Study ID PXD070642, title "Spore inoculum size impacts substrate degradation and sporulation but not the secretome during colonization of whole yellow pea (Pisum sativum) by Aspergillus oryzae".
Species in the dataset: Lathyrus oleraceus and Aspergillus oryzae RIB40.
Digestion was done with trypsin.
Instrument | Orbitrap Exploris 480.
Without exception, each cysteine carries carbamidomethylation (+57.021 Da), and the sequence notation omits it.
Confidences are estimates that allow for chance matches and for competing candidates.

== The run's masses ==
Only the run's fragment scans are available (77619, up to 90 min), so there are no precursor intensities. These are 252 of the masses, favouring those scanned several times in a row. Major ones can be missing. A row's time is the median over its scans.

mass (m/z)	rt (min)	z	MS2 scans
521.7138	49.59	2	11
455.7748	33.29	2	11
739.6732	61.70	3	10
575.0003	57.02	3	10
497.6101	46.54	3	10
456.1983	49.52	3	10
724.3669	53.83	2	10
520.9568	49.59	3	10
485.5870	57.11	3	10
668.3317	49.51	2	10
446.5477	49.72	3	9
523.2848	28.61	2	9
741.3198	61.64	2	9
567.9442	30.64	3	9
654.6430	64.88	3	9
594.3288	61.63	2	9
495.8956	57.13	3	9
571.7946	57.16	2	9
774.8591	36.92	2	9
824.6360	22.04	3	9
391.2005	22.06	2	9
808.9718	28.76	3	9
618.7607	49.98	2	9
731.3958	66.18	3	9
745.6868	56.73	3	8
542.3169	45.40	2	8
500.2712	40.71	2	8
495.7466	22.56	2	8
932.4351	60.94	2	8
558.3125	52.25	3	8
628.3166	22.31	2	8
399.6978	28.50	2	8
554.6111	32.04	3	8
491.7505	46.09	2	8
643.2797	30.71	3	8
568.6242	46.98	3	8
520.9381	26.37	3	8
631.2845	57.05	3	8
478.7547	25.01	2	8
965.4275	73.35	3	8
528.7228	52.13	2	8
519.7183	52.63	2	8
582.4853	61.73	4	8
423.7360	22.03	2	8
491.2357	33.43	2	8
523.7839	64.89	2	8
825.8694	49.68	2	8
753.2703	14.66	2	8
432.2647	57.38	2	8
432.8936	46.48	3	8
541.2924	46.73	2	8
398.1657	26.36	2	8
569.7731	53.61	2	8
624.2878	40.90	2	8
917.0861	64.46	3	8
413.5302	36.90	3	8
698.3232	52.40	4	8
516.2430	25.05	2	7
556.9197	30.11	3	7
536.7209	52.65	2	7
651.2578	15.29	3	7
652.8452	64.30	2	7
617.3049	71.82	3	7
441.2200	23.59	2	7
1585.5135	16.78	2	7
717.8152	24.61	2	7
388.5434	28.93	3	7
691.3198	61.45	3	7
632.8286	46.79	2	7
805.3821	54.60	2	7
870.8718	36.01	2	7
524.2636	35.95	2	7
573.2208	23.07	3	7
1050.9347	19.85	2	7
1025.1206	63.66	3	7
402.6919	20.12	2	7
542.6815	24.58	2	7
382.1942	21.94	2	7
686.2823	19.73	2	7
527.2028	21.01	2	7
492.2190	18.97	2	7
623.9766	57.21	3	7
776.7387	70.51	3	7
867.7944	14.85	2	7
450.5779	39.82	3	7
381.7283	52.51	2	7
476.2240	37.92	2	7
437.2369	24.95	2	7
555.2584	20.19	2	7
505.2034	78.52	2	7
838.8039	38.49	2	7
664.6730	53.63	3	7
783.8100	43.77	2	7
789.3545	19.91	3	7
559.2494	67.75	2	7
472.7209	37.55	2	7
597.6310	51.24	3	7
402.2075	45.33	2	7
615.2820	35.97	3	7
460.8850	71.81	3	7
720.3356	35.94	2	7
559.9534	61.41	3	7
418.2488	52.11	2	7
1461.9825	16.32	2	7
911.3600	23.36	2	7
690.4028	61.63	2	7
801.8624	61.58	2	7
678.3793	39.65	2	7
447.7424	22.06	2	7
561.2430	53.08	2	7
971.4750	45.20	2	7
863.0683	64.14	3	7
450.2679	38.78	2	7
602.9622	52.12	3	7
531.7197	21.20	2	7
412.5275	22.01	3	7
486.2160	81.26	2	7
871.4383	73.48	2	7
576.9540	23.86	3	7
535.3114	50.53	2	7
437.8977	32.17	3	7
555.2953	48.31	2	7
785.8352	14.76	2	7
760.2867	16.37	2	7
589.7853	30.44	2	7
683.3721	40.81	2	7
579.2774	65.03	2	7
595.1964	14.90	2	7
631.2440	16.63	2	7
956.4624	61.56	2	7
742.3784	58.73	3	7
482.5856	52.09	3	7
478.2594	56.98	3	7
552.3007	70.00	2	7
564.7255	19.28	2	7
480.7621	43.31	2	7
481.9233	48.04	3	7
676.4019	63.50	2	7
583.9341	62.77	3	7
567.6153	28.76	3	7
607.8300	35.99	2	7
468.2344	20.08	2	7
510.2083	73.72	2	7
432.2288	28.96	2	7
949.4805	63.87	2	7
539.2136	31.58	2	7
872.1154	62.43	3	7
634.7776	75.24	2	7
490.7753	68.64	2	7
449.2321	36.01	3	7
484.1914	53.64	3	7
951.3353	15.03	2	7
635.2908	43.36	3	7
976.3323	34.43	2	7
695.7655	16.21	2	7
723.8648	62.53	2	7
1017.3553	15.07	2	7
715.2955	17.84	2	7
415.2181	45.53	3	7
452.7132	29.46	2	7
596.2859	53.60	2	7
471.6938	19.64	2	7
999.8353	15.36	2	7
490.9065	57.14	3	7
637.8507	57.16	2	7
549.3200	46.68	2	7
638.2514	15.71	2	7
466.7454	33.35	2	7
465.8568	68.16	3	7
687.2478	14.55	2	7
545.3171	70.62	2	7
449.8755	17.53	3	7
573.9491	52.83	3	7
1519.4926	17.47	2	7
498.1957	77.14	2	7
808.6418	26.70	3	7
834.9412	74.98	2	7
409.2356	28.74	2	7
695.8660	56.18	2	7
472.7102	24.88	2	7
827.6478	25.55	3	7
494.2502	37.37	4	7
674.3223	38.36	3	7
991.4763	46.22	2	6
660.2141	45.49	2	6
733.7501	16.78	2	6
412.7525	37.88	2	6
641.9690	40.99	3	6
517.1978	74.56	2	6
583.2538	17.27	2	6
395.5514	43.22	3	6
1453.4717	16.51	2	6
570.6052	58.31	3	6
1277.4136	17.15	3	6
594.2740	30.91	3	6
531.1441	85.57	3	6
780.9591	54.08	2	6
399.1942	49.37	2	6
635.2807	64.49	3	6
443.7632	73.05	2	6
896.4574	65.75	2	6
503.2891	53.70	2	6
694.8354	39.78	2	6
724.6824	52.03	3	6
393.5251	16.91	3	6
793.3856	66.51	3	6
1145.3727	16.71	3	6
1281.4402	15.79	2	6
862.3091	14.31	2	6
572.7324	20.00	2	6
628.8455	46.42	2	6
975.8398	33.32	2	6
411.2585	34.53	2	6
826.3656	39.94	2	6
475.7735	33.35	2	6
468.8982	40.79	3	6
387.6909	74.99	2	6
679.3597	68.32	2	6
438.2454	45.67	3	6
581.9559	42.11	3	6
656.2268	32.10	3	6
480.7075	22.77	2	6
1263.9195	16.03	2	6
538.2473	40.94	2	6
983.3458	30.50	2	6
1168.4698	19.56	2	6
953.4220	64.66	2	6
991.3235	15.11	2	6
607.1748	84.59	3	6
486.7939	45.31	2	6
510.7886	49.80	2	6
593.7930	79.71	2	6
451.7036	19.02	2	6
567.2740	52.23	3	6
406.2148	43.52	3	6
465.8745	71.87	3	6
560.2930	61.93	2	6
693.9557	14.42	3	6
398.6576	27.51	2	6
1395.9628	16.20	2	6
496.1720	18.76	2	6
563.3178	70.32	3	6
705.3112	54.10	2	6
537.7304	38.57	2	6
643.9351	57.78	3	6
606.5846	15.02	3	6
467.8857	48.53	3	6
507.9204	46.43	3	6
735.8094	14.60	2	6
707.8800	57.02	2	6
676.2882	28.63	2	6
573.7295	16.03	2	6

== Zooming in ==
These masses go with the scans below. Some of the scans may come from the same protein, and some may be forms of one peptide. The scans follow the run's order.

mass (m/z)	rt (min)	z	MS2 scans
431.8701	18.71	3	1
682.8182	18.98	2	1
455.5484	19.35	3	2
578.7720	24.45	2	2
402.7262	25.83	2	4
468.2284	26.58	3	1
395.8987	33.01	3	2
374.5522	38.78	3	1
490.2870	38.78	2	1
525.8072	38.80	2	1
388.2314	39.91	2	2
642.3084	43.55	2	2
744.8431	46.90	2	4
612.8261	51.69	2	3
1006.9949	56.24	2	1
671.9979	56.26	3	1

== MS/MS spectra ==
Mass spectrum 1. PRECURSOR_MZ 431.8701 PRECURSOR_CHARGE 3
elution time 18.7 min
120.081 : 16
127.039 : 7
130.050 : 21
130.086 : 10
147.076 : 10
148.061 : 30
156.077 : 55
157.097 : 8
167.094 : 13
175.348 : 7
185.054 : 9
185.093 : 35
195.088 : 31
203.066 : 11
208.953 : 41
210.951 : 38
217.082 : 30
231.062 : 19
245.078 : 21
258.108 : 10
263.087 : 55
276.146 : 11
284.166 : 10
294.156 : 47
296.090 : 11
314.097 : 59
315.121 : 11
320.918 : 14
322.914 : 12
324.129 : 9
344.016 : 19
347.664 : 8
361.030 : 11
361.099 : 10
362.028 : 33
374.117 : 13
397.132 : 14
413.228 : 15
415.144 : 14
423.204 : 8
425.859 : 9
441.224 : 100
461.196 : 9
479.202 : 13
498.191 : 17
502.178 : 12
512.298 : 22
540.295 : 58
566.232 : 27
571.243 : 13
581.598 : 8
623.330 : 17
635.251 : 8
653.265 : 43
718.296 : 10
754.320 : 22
Match: HGVFVTSSEGHH
ID confidence: almost certain, 99%
Protein: DNA, SC003 (AO090003000346, Q2ULM8)
Annotated peaks: 120.081 [immonium F], 156.077 [y1], 157.097 [int. GV], 167.094 [a2], 195.088 [b2], 217.082 [int. SE], 276.146 [b3-H2O], 294.156 [b3], 324.129 [int. EGH], 413.228 [a4], 441.224 [b4], 479.202 [y4], 512.298 [a5], 540.295 [b5], 566.232 [y5], 623.330 [b6-H2O], 635.251 [y6-H2O], 653.265 [y6], 754.320 [y7]

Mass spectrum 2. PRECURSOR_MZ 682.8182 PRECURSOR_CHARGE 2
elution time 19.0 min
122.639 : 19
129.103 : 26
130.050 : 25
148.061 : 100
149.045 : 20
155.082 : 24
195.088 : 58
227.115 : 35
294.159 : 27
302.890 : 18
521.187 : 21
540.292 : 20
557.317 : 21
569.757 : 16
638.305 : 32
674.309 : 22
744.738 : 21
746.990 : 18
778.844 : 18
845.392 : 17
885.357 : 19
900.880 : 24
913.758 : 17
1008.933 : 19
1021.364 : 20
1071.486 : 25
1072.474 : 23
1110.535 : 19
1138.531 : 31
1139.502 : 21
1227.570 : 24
Relative to scan 1, the neutral mass is about 71.03 Da heavier. Shared peaks include that scan's b2, b3 and b5. Shifted by that mass: that scan's y1 to 227.115 (y2 here).
Match: HGVFVTSSEGHHA
ID confidence: almost certain, 99%
Protein: DNA, SC003 (AO090003000346, Q2ULM8)
Annotated peaks: 195.088 [b2], 227.115 [y2], 294.159 [b3], 540.292 [b5], 638.305 [b12 2+], 674.309 [precursor-NH3 2+], 1071.486 [y10], 1110.535 [a11], 1138.531 [b11], 1227.570 [y12]

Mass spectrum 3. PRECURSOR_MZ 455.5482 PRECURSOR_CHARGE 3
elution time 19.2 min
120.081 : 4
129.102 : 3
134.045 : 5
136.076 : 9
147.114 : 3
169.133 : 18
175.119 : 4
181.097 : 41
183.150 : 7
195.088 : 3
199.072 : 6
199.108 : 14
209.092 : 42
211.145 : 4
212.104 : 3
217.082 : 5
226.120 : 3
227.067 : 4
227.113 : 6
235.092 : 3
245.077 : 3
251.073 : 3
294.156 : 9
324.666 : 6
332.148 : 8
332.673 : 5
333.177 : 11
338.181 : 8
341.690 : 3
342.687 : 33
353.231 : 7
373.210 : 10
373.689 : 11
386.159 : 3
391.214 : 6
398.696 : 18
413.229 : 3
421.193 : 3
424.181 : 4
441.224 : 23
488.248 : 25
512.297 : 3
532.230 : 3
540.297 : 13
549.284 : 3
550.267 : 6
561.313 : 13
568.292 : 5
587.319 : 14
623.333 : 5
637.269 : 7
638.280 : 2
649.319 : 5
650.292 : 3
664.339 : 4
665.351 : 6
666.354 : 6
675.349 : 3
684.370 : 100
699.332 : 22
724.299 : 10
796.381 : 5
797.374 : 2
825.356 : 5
The same neutral mass as scan 2, at another charge and at about the same time. Recurring here: scan 2's b2, b3, b5 and y2.
Match: HGVFVTSSEGHHA
ID confidence: highly likely, 90%
Protein: DNA, SC003 (AO090003000346, Q2ULM8)
Annotated peaks: 120.081 [immonium F], 195.088 [b2], 227.113 [y2], 294.156 [b3], 413.229 [a4], 421.193 [y4], 441.224 [b4], 512.297 [a5], 532.230 [y5-H2O], 540.297 [b5], 623.333 [b6-H2O], 637.269 [y6], 724.299 [y7], 825.356 [y8]

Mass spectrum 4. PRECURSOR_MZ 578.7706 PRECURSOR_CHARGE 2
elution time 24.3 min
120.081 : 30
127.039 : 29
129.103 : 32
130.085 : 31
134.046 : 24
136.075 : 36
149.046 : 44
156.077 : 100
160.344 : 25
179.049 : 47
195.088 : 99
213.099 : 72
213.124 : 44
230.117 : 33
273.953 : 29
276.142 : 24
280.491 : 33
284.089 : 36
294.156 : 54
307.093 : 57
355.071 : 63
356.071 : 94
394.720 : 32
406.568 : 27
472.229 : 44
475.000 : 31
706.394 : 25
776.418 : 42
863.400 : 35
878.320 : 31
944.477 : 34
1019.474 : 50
Relative to scan 1, this peptide measures about 137.06 Da lighter. The peaks in common include that scan's b2, b3 and y1.
Match: HGVFVTSSEGH
ID confidence: almost certain, 99%
Protein: DNA, SC003 (AO090003000346, Q2ULM8)
Annotated peaks: 120.081 [immonium F], 156.077 [y1], 195.088 [b2], 213.099 [y2], 276.142 [b3-H2O], 294.156 [b3], 863.400 [y8], 1019.474 [y10]

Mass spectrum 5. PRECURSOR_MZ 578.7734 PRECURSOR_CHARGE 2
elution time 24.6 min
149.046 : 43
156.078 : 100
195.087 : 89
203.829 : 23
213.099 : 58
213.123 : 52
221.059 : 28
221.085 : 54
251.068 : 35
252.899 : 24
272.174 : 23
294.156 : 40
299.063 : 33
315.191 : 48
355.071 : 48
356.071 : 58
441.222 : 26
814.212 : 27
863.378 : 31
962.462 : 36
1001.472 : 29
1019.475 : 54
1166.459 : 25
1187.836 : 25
Same precursor as scan 4 and at about the same time. Recurring here: scan 4's b2, b3, y1, y2 and y10.
Match: HGVFVTSSEGH
ID confidence: almost certain, 99%
Protein: DNA, SC003 (AO090003000346, Q2ULM8)
Annotated peaks: 156.078 [y1], 195.087 [b2], 213.099 [y2], 294.156 [b3], 441.222 [b4], 863.378 [y8], 962.462 [y9], 1001.472 [b10], 1019.475 [y10]

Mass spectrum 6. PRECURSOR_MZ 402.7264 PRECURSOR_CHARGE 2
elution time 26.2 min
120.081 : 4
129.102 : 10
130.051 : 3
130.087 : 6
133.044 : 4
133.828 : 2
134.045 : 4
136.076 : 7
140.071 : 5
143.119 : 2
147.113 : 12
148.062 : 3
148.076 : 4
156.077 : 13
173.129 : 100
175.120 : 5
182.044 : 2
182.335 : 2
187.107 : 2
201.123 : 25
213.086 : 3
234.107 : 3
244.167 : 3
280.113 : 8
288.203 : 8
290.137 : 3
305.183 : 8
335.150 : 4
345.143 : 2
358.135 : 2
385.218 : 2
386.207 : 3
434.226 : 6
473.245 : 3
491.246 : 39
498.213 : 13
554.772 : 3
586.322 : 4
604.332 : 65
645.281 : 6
Match: SLIGEGTK
ID confidence: almost certain, 99%
Protein: Pectin lyase 2 (pel2, Q2TXS4)
Annotated peaks: 129.102 [y1-H2O], 130.087 [y1-NH3], 147.113 [y1], 173.129 [a2], 201.123 [b2], 305.183 [y3], 345.143 [int. GEGT], 434.226 [y4], 491.246 [y5], 586.322 [y6-H2O], 604.332 [y6]

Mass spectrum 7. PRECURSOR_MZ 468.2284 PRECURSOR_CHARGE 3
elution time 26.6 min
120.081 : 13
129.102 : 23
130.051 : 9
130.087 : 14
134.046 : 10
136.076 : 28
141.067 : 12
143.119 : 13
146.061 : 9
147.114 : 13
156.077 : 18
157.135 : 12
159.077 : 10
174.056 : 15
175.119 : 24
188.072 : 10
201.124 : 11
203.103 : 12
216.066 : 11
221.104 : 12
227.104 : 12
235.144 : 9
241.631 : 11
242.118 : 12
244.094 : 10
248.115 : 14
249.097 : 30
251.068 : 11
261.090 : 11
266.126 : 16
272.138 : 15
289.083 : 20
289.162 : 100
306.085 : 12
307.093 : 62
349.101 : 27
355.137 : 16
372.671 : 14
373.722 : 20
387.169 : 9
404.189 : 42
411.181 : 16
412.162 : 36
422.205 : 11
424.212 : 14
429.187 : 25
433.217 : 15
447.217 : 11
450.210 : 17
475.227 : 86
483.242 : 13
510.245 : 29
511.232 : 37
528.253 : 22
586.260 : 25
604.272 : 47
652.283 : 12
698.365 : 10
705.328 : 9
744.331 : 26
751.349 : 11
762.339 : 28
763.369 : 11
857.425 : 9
Match: QHYVLGTEADNR
ID confidence: almost certain, 99%
Protein: Pectin lyase 2 (pel2, Q2TXS4)
Annotated peaks: 136.076 [immonium Y], 141.067 [int. GT-H2O], 159.077 [int. GT], 175.119 [y1], 248.115 [b2-H2O], 249.097 [b2-NH3], 266.126 [b2], 272.138 [y2-NH3], 289.162 [y2], 372.671 [y7-H2O 2+], 387.169 [y3-NH3], 404.189 [y3], 411.181 [b3-H2O], 412.162 [b3-NH3], 429.187 [b3], 475.227 [y4], 510.245 [b4-H2O], 511.232 [b4-NH3], 528.253 [b4], 586.260 [y5-H2O], 604.272 [y5], 698.365 [b6], 705.328 [y6], 744.331 [y7-H2O], 762.339 [y7], 857.425 [y8-H2O]

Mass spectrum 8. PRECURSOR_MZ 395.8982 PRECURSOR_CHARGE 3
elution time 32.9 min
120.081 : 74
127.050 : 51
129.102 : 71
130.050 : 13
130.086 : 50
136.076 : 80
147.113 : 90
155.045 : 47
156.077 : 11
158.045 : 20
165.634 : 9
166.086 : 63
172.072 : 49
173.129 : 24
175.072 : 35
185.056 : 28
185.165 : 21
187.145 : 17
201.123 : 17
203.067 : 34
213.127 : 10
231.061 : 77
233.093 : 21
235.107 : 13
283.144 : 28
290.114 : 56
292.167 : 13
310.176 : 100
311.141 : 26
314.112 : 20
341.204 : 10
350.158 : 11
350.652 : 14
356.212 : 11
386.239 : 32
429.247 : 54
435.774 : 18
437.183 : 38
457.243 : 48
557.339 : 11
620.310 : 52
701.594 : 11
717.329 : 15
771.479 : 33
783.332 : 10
Match: DSLVTLKPGQK
ID confidence: almost certain, 99%
Protein: DNA, SC003 (AO090003000346, Q2ULM8)
Annotated peaks: 129.102 [y1-H2O], 130.086 [y1-NH3], 147.113 [y1], 175.072 [a2], 185.056 [b2-H2O], 203.067 [b2], 386.239 [y7 2+], 429.247 [y4], 435.774 [y8 2+], 557.339 [y5], 771.479 [y7]

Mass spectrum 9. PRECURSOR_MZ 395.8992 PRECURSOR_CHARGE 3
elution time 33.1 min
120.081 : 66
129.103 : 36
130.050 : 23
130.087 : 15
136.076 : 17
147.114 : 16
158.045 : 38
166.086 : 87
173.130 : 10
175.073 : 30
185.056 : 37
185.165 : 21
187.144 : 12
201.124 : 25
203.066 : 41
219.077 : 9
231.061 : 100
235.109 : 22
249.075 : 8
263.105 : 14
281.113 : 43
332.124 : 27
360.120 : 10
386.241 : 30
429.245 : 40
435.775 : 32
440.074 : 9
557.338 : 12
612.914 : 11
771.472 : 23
Same precursor as scan 8 and at about the same time. Recurring here: scan 8's b2, y1, y4, y5, y7, y7 2+ and y8 2+.
Match: DSLVTLKPGQK
ID confidence: almost certain, 99%
Protein: DNA, SC003 (AO090003000346, Q2ULM8)
Annotated peaks: 129.103 [y1-H2O], 130.087 [y1-NH3], 147.114 [y1], 175.073 [a2], 185.056 [b2-H2O], 203.066 [b2], 386.241 [y7 2+], 429.245 [y4], 435.775 [y8 2+], 557.338 [y5], 771.472 [y7]

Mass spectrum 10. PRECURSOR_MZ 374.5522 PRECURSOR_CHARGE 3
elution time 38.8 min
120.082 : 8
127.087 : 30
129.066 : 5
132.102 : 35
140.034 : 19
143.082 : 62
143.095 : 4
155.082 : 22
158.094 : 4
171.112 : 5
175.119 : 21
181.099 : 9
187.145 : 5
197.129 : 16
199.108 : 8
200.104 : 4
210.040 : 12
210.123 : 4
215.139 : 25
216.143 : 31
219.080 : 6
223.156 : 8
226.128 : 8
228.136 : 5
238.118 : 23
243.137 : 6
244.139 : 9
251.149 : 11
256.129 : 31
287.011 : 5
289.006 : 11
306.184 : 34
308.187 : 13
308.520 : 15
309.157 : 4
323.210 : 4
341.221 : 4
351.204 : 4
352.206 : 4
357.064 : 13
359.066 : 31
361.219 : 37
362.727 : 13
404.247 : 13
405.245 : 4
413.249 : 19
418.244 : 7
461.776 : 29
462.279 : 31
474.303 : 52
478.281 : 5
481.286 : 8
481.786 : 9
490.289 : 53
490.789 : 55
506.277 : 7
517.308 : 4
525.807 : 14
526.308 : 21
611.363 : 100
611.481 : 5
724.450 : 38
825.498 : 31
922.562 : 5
Match: AAGPTLHISVR
ID confidence: almost certain, 99%
Protein: DNA, SC003 (AO090003000346, Q2ULM8)
Annotated peaks: 127.087 [int. GP-CO], 129.066 [int. AG], 143.082 [b2], 155.082 [int. GP], 158.094 [y1-NH3], 171.112 [int. PT-CO], 175.119 [y1], 181.099 [int. PT-H2O], 187.145 [int. TL-CO], 197.129 [int. TL-H2O], 199.108 [int. PT], 200.104 [b3], 215.139 [int. TL], 223.156 [int. LH-CO], 238.118 [int. GPT-H2O], 251.149 [int. LH], 256.129 [int. GPT], 306.184 [y5 2+], 308.187 [y8 3+], 308.520 [y8 3+ M+1], 361.219 [y3], 362.727 [y6 2+], 404.247 [y7-H2O 2+], 413.249 [y7 2+], 461.776 [y8 2+], 462.279 [y8 2+ M+1], 474.303 [y4], 481.286 [y9-H2O 2+], 481.786 [y9-H2O 2+ M+1], 490.289 [y9 2+], 490.789 [y9 2+ M+1], 525.807 [y10 2+], 611.363 [y5], 724.450 [y6], 825.498 [y7]

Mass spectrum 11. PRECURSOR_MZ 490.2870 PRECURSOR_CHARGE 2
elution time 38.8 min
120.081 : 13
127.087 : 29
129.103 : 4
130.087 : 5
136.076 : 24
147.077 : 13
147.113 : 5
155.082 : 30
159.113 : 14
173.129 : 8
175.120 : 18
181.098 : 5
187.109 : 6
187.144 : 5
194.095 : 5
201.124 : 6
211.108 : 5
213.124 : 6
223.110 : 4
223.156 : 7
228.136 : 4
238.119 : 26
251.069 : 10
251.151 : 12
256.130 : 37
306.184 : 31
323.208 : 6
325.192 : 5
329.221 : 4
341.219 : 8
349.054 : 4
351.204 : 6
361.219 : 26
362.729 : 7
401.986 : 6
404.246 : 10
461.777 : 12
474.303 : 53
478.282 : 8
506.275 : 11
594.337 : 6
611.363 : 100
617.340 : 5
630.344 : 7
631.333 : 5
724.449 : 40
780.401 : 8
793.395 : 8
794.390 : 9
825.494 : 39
Against scan 10, this peptide measures about 142.08 Da lighter. The peaks in common include scan 10's y3, y4, y5, y5 2+, y6, y6 2+, y7 and y8 2+.
Match: GPTLHISVR
ID confidence: almost certain, 99%
Protein: DNA, SC003 (AO090003000346, Q2ULM8)
Annotated peaks: 127.087 [a2], 155.082 [b2], 159.113 [int. SV-CO], 173.129 [int. IS-CO], 175.120 [y1], 187.109 [int. SV], 201.124 [int. IS], 223.156 [int. LH-CO], 228.136 [a3], 238.119 [b3-H2O], 251.151 [int. LH], 256.130 [b3], 306.184 [y5 2+], 351.204 [b4-H2O], 361.219 [y3], 362.729 [y6 2+], 404.246 [y7-H2O 2+], 461.777 [y8 2+], 474.303 [y4], 478.282 [a5], 506.275 [b5], 594.337 [y5-NH3], 611.363 [y5], 724.449 [y6], 825.494 [y7]

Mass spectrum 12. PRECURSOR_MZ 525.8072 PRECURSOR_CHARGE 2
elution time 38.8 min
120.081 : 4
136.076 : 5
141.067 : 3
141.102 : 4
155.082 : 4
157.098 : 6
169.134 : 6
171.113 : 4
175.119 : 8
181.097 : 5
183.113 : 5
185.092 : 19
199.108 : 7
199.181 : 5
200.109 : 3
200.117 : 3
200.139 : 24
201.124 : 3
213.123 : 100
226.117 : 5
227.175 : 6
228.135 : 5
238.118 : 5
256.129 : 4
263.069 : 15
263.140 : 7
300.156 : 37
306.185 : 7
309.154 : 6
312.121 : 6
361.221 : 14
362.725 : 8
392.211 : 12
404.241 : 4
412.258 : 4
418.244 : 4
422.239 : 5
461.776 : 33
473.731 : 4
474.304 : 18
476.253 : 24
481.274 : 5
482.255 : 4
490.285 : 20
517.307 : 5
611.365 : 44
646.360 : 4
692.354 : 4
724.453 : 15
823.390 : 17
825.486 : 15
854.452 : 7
Compared with scan 10, this peptide measures about 71.03 Da lighter. Shared peaks include scan 10's y4, y5, y5 2+, y6, y6 2+, y7, y8 2+ and y9 2+.
Match: AGPTLHISVR
ID confidence: almost certain, 99%
Protein: DNA, SC003 (AO090003000346, Q2ULM8)
Annotated peaks: 175.119 [y1], 226.117 [b3], 238.118 [int. GPT-H2O], 256.129 [int. GPT], 306.185 [y5 2+], 309.154 [b4-H2O], 361.221 [y3], 362.725 [y6 2+], 404.241 [y7-H2O 2+], 422.239 [b5-H2O], 461.776 [y8 2+], 474.304 [y4], 481.274 [y9-H2O 2+], 490.285 [y9 2+], 611.365 [y5], 724.453 [y6], 825.486 [y7]

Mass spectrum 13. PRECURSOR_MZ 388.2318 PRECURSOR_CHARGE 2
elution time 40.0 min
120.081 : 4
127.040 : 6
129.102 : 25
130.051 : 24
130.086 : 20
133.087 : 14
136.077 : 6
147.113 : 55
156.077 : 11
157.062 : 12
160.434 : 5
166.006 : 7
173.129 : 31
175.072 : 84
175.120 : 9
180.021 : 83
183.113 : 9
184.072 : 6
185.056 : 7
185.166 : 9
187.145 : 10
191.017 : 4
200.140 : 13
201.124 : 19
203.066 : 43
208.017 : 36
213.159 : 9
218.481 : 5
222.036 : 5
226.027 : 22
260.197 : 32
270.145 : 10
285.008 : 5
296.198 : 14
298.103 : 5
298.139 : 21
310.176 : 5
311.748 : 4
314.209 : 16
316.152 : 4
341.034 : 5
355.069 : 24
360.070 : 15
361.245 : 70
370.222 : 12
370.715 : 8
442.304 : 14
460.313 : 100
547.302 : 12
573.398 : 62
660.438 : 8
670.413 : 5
Relative to scan 9, the neutral mass is about 410.23 Da lighter. The peaks in common include that scan's b2 and y1. Shifted by that mass: scan 9's y7 to 361.245 (y3 here).
Match: DSLVTLK
ID confidence: almost certain, 99%
Protein: DNA, SC003 (AO090003000346, Q2ULM8)
Annotated peaks: 129.102 [y1-H2O], 130.086 [y1-NH3], 147.113 [y1], 173.129 [int. SL-CO], 175.072 [a2], 183.113 [int. SL-H2O], 185.056 [b2-H2O], 185.166 [int. LV-CO], 201.124 [int. SL], 203.066 [b2], 213.159 [int. LV], 260.197 [y2], 296.198 [int. LVT-H2O], 298.139 [b3-H2O], 314.209 [int. LVT], 316.152 [b3], 361.245 [y3], 442.304 [y4-H2O], 460.313 [y4], 573.398 [y5], 660.438 [y6]

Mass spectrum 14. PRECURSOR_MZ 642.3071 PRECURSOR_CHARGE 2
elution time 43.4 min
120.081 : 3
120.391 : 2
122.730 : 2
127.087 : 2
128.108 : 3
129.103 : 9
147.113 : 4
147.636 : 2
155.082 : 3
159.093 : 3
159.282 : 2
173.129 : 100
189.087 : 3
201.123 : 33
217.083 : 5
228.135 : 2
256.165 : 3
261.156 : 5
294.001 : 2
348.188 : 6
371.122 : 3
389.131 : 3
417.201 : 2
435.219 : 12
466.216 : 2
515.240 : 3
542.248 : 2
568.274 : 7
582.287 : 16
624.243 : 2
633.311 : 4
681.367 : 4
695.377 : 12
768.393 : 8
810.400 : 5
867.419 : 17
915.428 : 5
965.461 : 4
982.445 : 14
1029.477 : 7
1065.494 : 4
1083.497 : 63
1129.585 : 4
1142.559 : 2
Match: TVTDGDLFSSGGK
ID confidence: almost certain, 99%
Protein: DNA, SC003 (AO090003000346, Q2ULM8)
Annotated peaks: 120.081 [immonium F], 129.103 [y1-H2O], 147.113 [y1], 173.129 [a2], 189.087 [int. TD-CO], 201.123 [b2], 217.083 [int. TD], 261.156 [y3], 348.188 [y4], 389.131 [int. TDGD], 417.201 [b4], 435.219 [y5], 542.248 [y11 2+], 582.287 [y6], 633.311 [precursor-H2O 2+], 695.377 [y7], 810.400 [y8], 867.419 [y9], 982.445 [y10], 1065.494 [y11-H2O], 1083.497 [y11]
Probably mixed in: AAINM[Oxidation]SLGGGYSK/2 at m/z 642.82, with 256.165 [b3], 568.274 [y6], 768.393 [y8], 915.428 [y9], 1142.559 [y11]

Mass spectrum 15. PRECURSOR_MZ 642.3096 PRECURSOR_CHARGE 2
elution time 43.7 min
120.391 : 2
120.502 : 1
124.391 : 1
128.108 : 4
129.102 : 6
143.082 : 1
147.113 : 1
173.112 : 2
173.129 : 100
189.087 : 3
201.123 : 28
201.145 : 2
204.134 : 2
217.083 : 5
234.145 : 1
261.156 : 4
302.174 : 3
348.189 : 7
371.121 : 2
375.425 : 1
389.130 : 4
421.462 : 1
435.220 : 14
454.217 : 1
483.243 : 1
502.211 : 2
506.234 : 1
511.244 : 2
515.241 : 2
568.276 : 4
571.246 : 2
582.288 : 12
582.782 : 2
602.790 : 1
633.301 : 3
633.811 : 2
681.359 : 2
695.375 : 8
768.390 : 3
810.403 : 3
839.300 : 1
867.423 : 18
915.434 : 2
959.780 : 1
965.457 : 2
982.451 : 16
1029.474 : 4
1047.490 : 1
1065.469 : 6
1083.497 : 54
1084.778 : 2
Same precursor as scan 14 and at about the same time. Recurring here: scan 14's y4, y5, y6, y7, y8, y9, y10 and y11.
Match: TVTDGDLFSSGGK
ID confidence: almost certain, 99%
Protein: DNA, SC003 (AO090003000346, Q2ULM8)
Annotated peaks: 129.102 [y1-H2O], 147.113 [y1], 173.129 [a2], 189.087 [int. TD-CO], 201.123 [b2], 204.134 [y2], 217.083 [int. TD], 261.156 [y3], 302.174 [b3], 348.189 [y4], 389.130 [int. TDGD], 435.220 [y5], 582.288 [y6], 582.782 [y12-H2O 2+], 633.301 [precursor-H2O 2+], 695.375 [y7], 810.403 [y8], 867.423 [y9], 982.451 [y10], 1083.497 [y11]
Probably mixed in: AAINM[Oxidation]SLGGGYSK/2 at m/z 642.82, with 143.082 [b2], 234.145 [y2], 568.276 [y6], 681.359 [y7], 768.390 [y8], 1029.474 [y10]

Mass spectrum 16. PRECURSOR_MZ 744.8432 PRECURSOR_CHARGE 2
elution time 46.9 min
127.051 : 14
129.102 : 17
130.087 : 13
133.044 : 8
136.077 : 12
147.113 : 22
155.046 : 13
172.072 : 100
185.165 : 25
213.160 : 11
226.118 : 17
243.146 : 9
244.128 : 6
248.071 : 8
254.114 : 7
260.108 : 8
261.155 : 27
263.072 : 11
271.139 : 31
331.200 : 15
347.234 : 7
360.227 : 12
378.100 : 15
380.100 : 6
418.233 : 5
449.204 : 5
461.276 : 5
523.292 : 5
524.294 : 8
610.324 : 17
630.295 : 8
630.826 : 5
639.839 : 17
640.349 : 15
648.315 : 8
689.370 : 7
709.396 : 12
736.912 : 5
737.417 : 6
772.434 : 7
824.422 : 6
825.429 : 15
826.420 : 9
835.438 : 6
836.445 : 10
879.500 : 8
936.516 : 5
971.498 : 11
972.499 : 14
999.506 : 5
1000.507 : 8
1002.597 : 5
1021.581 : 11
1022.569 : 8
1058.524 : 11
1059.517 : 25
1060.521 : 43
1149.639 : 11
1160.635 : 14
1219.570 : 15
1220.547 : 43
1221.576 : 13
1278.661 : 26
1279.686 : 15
Match: GNVCSFDVSYVNK
ID confidence: almost certain, 99%
Protein: DNA, SC003 (AO090003000346, Q2ULM8)
Annotated peaks: 129.102 [y1-H2O], 130.087 [y1-NH3], 133.044 [immonium C(cam)], 136.077 [immonium Y], 147.113 [y1], 155.046 [b2-NH3], 172.072 [b2], 243.146 [a3], 244.128 [y2-NH3], 254.114 [b3-NH3], 261.155 [y2], 271.139 [b3], 360.227 [y3], 449.204 [int. SFDV], 523.292 [y4], 610.324 [y5], 709.396 [y6], 824.422 [y7], 971.498 [y8], 1058.524 [y9]

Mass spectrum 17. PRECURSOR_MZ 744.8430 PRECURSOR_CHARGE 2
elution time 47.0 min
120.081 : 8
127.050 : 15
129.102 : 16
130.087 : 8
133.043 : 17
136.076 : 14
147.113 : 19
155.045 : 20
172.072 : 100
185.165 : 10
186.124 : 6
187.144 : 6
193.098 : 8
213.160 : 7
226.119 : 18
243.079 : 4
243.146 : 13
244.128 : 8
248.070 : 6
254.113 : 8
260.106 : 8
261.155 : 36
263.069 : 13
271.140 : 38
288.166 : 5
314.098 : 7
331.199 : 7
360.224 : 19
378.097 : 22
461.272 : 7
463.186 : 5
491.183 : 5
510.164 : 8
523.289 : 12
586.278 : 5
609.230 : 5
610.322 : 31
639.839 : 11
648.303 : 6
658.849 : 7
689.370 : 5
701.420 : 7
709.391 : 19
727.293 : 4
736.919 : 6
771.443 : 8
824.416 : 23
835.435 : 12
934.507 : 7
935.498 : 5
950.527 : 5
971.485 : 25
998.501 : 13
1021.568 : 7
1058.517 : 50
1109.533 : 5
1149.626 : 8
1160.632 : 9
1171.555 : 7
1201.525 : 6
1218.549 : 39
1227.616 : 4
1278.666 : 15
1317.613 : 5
The same precursor as scan 16 and at about the same time. Recurring here: that scan's y2, y3, y4, y5, y6, y7, y8 and y9.
Match: GNVCSFDVSYVNK
ID confidence: almost certain, 99%
Protein: DNA, SC003 (AO090003000346, Q2ULM8)
Annotated peaks: 120.081 [immonium F], 129.102 [y1-H2O], 130.087 [y1-NH3], 133.043 [immonium C(cam)], 136.076 [immonium Y], 147.113 [y1], 155.045 [b2-NH3], 172.072 [b2], 243.146 [a3], 244.128 [y2-NH3], 248.070 [int. CS], 254.113 [b3-NH3], 260.106 [int. VC], 261.155 [y2], 271.140 [b3], 360.224 [y3], 510.164 [int. CSFD], 523.289 [y4], 610.322 [y5], 709.391 [y6], 824.416 [y7], 971.485 [y8], 1058.517 [y9], 1201.525 [y10-NH3], 1218.549 [y10], 1317.613 [y11]

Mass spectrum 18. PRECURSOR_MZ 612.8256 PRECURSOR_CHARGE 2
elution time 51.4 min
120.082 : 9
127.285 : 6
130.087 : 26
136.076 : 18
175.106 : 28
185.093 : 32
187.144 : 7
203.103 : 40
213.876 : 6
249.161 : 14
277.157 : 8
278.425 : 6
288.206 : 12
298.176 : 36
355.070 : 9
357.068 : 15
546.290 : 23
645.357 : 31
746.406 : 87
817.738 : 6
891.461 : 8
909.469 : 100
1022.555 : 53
Match: TTLYTVEELR
ID confidence: almost certain, 99%
Protein: DNA, SC003 (AO090003000346, Q2ULM8)
Annotated peaks: 136.076 [immonium Y], 175.106 [a2], 185.093 [b2-H2O], 203.103 [b2], 249.161 [int. LY-CO], 277.157 [int. LY], 288.206 [y2], 298.176 [b3-H2O], 546.290 [y4], 645.357 [y5], 746.406 [y6], 891.461 [y7-H2O], 909.469 [y7], 1022.555 [y8]

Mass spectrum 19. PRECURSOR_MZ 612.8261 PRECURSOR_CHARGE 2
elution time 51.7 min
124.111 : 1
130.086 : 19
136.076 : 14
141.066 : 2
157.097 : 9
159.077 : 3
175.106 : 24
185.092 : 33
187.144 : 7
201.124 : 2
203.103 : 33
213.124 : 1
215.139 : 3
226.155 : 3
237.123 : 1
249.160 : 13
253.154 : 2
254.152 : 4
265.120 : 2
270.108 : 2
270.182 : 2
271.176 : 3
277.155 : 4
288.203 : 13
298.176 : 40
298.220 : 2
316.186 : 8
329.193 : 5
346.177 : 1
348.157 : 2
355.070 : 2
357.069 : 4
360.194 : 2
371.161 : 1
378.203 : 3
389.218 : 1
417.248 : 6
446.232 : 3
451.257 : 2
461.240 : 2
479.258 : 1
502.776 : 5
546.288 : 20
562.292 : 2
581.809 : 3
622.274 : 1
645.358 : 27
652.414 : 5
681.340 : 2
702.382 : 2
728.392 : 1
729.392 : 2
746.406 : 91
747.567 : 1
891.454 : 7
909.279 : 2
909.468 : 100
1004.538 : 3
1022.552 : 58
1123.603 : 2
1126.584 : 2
The same precursor as scan 18 and at about the same time. The peaks in common include that scan's b2, y2, y4, y5, y6, y7 and y8.
Match: TTLYTVEELR
ID confidence: almost certain, 99%
Protein: DNA, SC003 (AO090003000346, Q2ULM8)
Annotated peaks: 136.076 [immonium Y], 175.106 [a2], 185.092 [b2-H2O], 187.144 [int. TL-CO], 201.124 [int. TV], 203.103 [b2], 215.139 [int. TL], 237.123 [int. YT-CO], 249.160 [int. LY-CO], 265.120 [int. YT], 271.176 [y2-NH3], 277.155 [int. LY], 288.203 [y2], 298.176 [b3-H2O], 316.186 [b3], 360.194 [int. TLY-H2O], 378.203 [int. TLY], 417.248 [y3], 446.232 [y7-H2O 2+], 461.240 [b4-H2O], 502.776 [y8-H2O 2+], 546.288 [y4], 645.358 [y5], 728.392 [y6-H2O], 746.406 [y6], 891.454 [y7-H2O], 909.468 [y7], 1004.538 [y8-H2O], 1022.552 [y8], 1123.603 [y9]

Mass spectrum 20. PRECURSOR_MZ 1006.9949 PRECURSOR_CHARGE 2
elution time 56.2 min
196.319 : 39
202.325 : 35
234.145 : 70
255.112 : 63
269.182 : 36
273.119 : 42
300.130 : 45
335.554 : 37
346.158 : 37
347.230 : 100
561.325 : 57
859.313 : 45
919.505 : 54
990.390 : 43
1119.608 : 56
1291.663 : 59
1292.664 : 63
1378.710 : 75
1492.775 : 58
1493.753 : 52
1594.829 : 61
Match: ANSFTNSGDLSGTTVDVLSK
ID confidence: highly likely, 90%
Protein: Pectin lyase 2 (pel2, Q2TXS4)
Annotated peaks: 234.145 [y2], 255.112 [b3-H2O], 273.119 [b3], 347.230 [y3], 561.325 [y5], 919.505 [y9], 1119.608 [y11], 1291.663 [y13], 1292.664 [y13 M+1], 1378.710 [y14], 1492.775 [y15]

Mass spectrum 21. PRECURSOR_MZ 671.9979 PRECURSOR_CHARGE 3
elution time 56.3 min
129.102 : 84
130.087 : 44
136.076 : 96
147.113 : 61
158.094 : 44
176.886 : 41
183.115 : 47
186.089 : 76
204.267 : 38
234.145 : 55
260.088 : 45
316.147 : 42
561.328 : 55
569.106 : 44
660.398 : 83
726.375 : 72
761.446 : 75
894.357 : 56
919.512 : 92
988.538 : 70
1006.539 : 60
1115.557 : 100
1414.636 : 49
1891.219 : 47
Match: ANSFTNSGDLSGTTVDVLSK at M+1
ID confidence: highly likely, 90%
Protein: Pectin lyase 2 (pel2, Q2TXS4)
Annotated peaks: 129.102 [y1-H2O], 130.087 [y1-NH3], 147.113 [y1], 158.094 [a2], 186.089 [b2], 234.145 [y2], 260.088 [int. SGD], 561.328 [y5], 660.398 [y6], 761.446 [y7], 894.357 [b9], 919.512 [y9], 988.538 [y10-H2O], 1006.539 [y10]

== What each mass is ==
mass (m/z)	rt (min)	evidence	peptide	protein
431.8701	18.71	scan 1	HGVFVTSSEGHH	DNA, SC003 (Q2ULM8)
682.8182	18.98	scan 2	HGVFVTSSEGHHA	DNA, SC003 (Q2ULM8)
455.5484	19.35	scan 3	HGVFVTSSEGHHA	DNA, SC003 (Q2ULM8)
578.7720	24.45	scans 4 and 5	HGVFVTSSEGH	DNA, SC003 (Q2ULM8)
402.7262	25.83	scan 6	SLIGEGTK	pel2
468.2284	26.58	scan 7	QHYVLGTEADNR	pel2
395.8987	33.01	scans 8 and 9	DSLVTLKPGQK	DNA, SC003 (Q2ULM8)
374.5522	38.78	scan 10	AAGPTLHISVR	DNA, SC003 (Q2ULM8)
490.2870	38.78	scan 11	GPTLHISVR	DNA, SC003 (Q2ULM8)
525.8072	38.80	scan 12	AGPTLHISVR	DNA, SC003 (Q2ULM8)
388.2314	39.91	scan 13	DSLVTLK	DNA, SC003 (Q2ULM8)
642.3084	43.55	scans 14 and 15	TVTDGDLFSSGGK	DNA, SC003 (Q2ULM8)
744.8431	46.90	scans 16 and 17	GNVCSFDVSYVNK	DNA, SC003 (Q2ULM8)
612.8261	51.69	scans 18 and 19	TTLYTVEELR	DNA, SC003 (Q2ULM8)
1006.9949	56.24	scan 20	ANSFTNSGDLSGTTVDVLSK	pel2
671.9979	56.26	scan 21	ANSFTNSGDLSGTTVDVLSK at M+1	pel2

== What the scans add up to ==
- Scans 1, 2, 3, 4, 5, 8, 9, 10, 11, 12, 13, 14, 15, 16, 17, 18 and 19: 11 peptides of DNA, SC003 (AO090003000346, Q2ULM8). These scans cover residues 113-125, 144-166, 197-207 and 216-239 of its 303 residues.
- Scans 6, 7, 20 and 21: 3 peptides of Pectin lyase 2 (pel2, Q2TXS4). These scans cover residues 130-137, 196-207 and 331-350 of its 375 residues.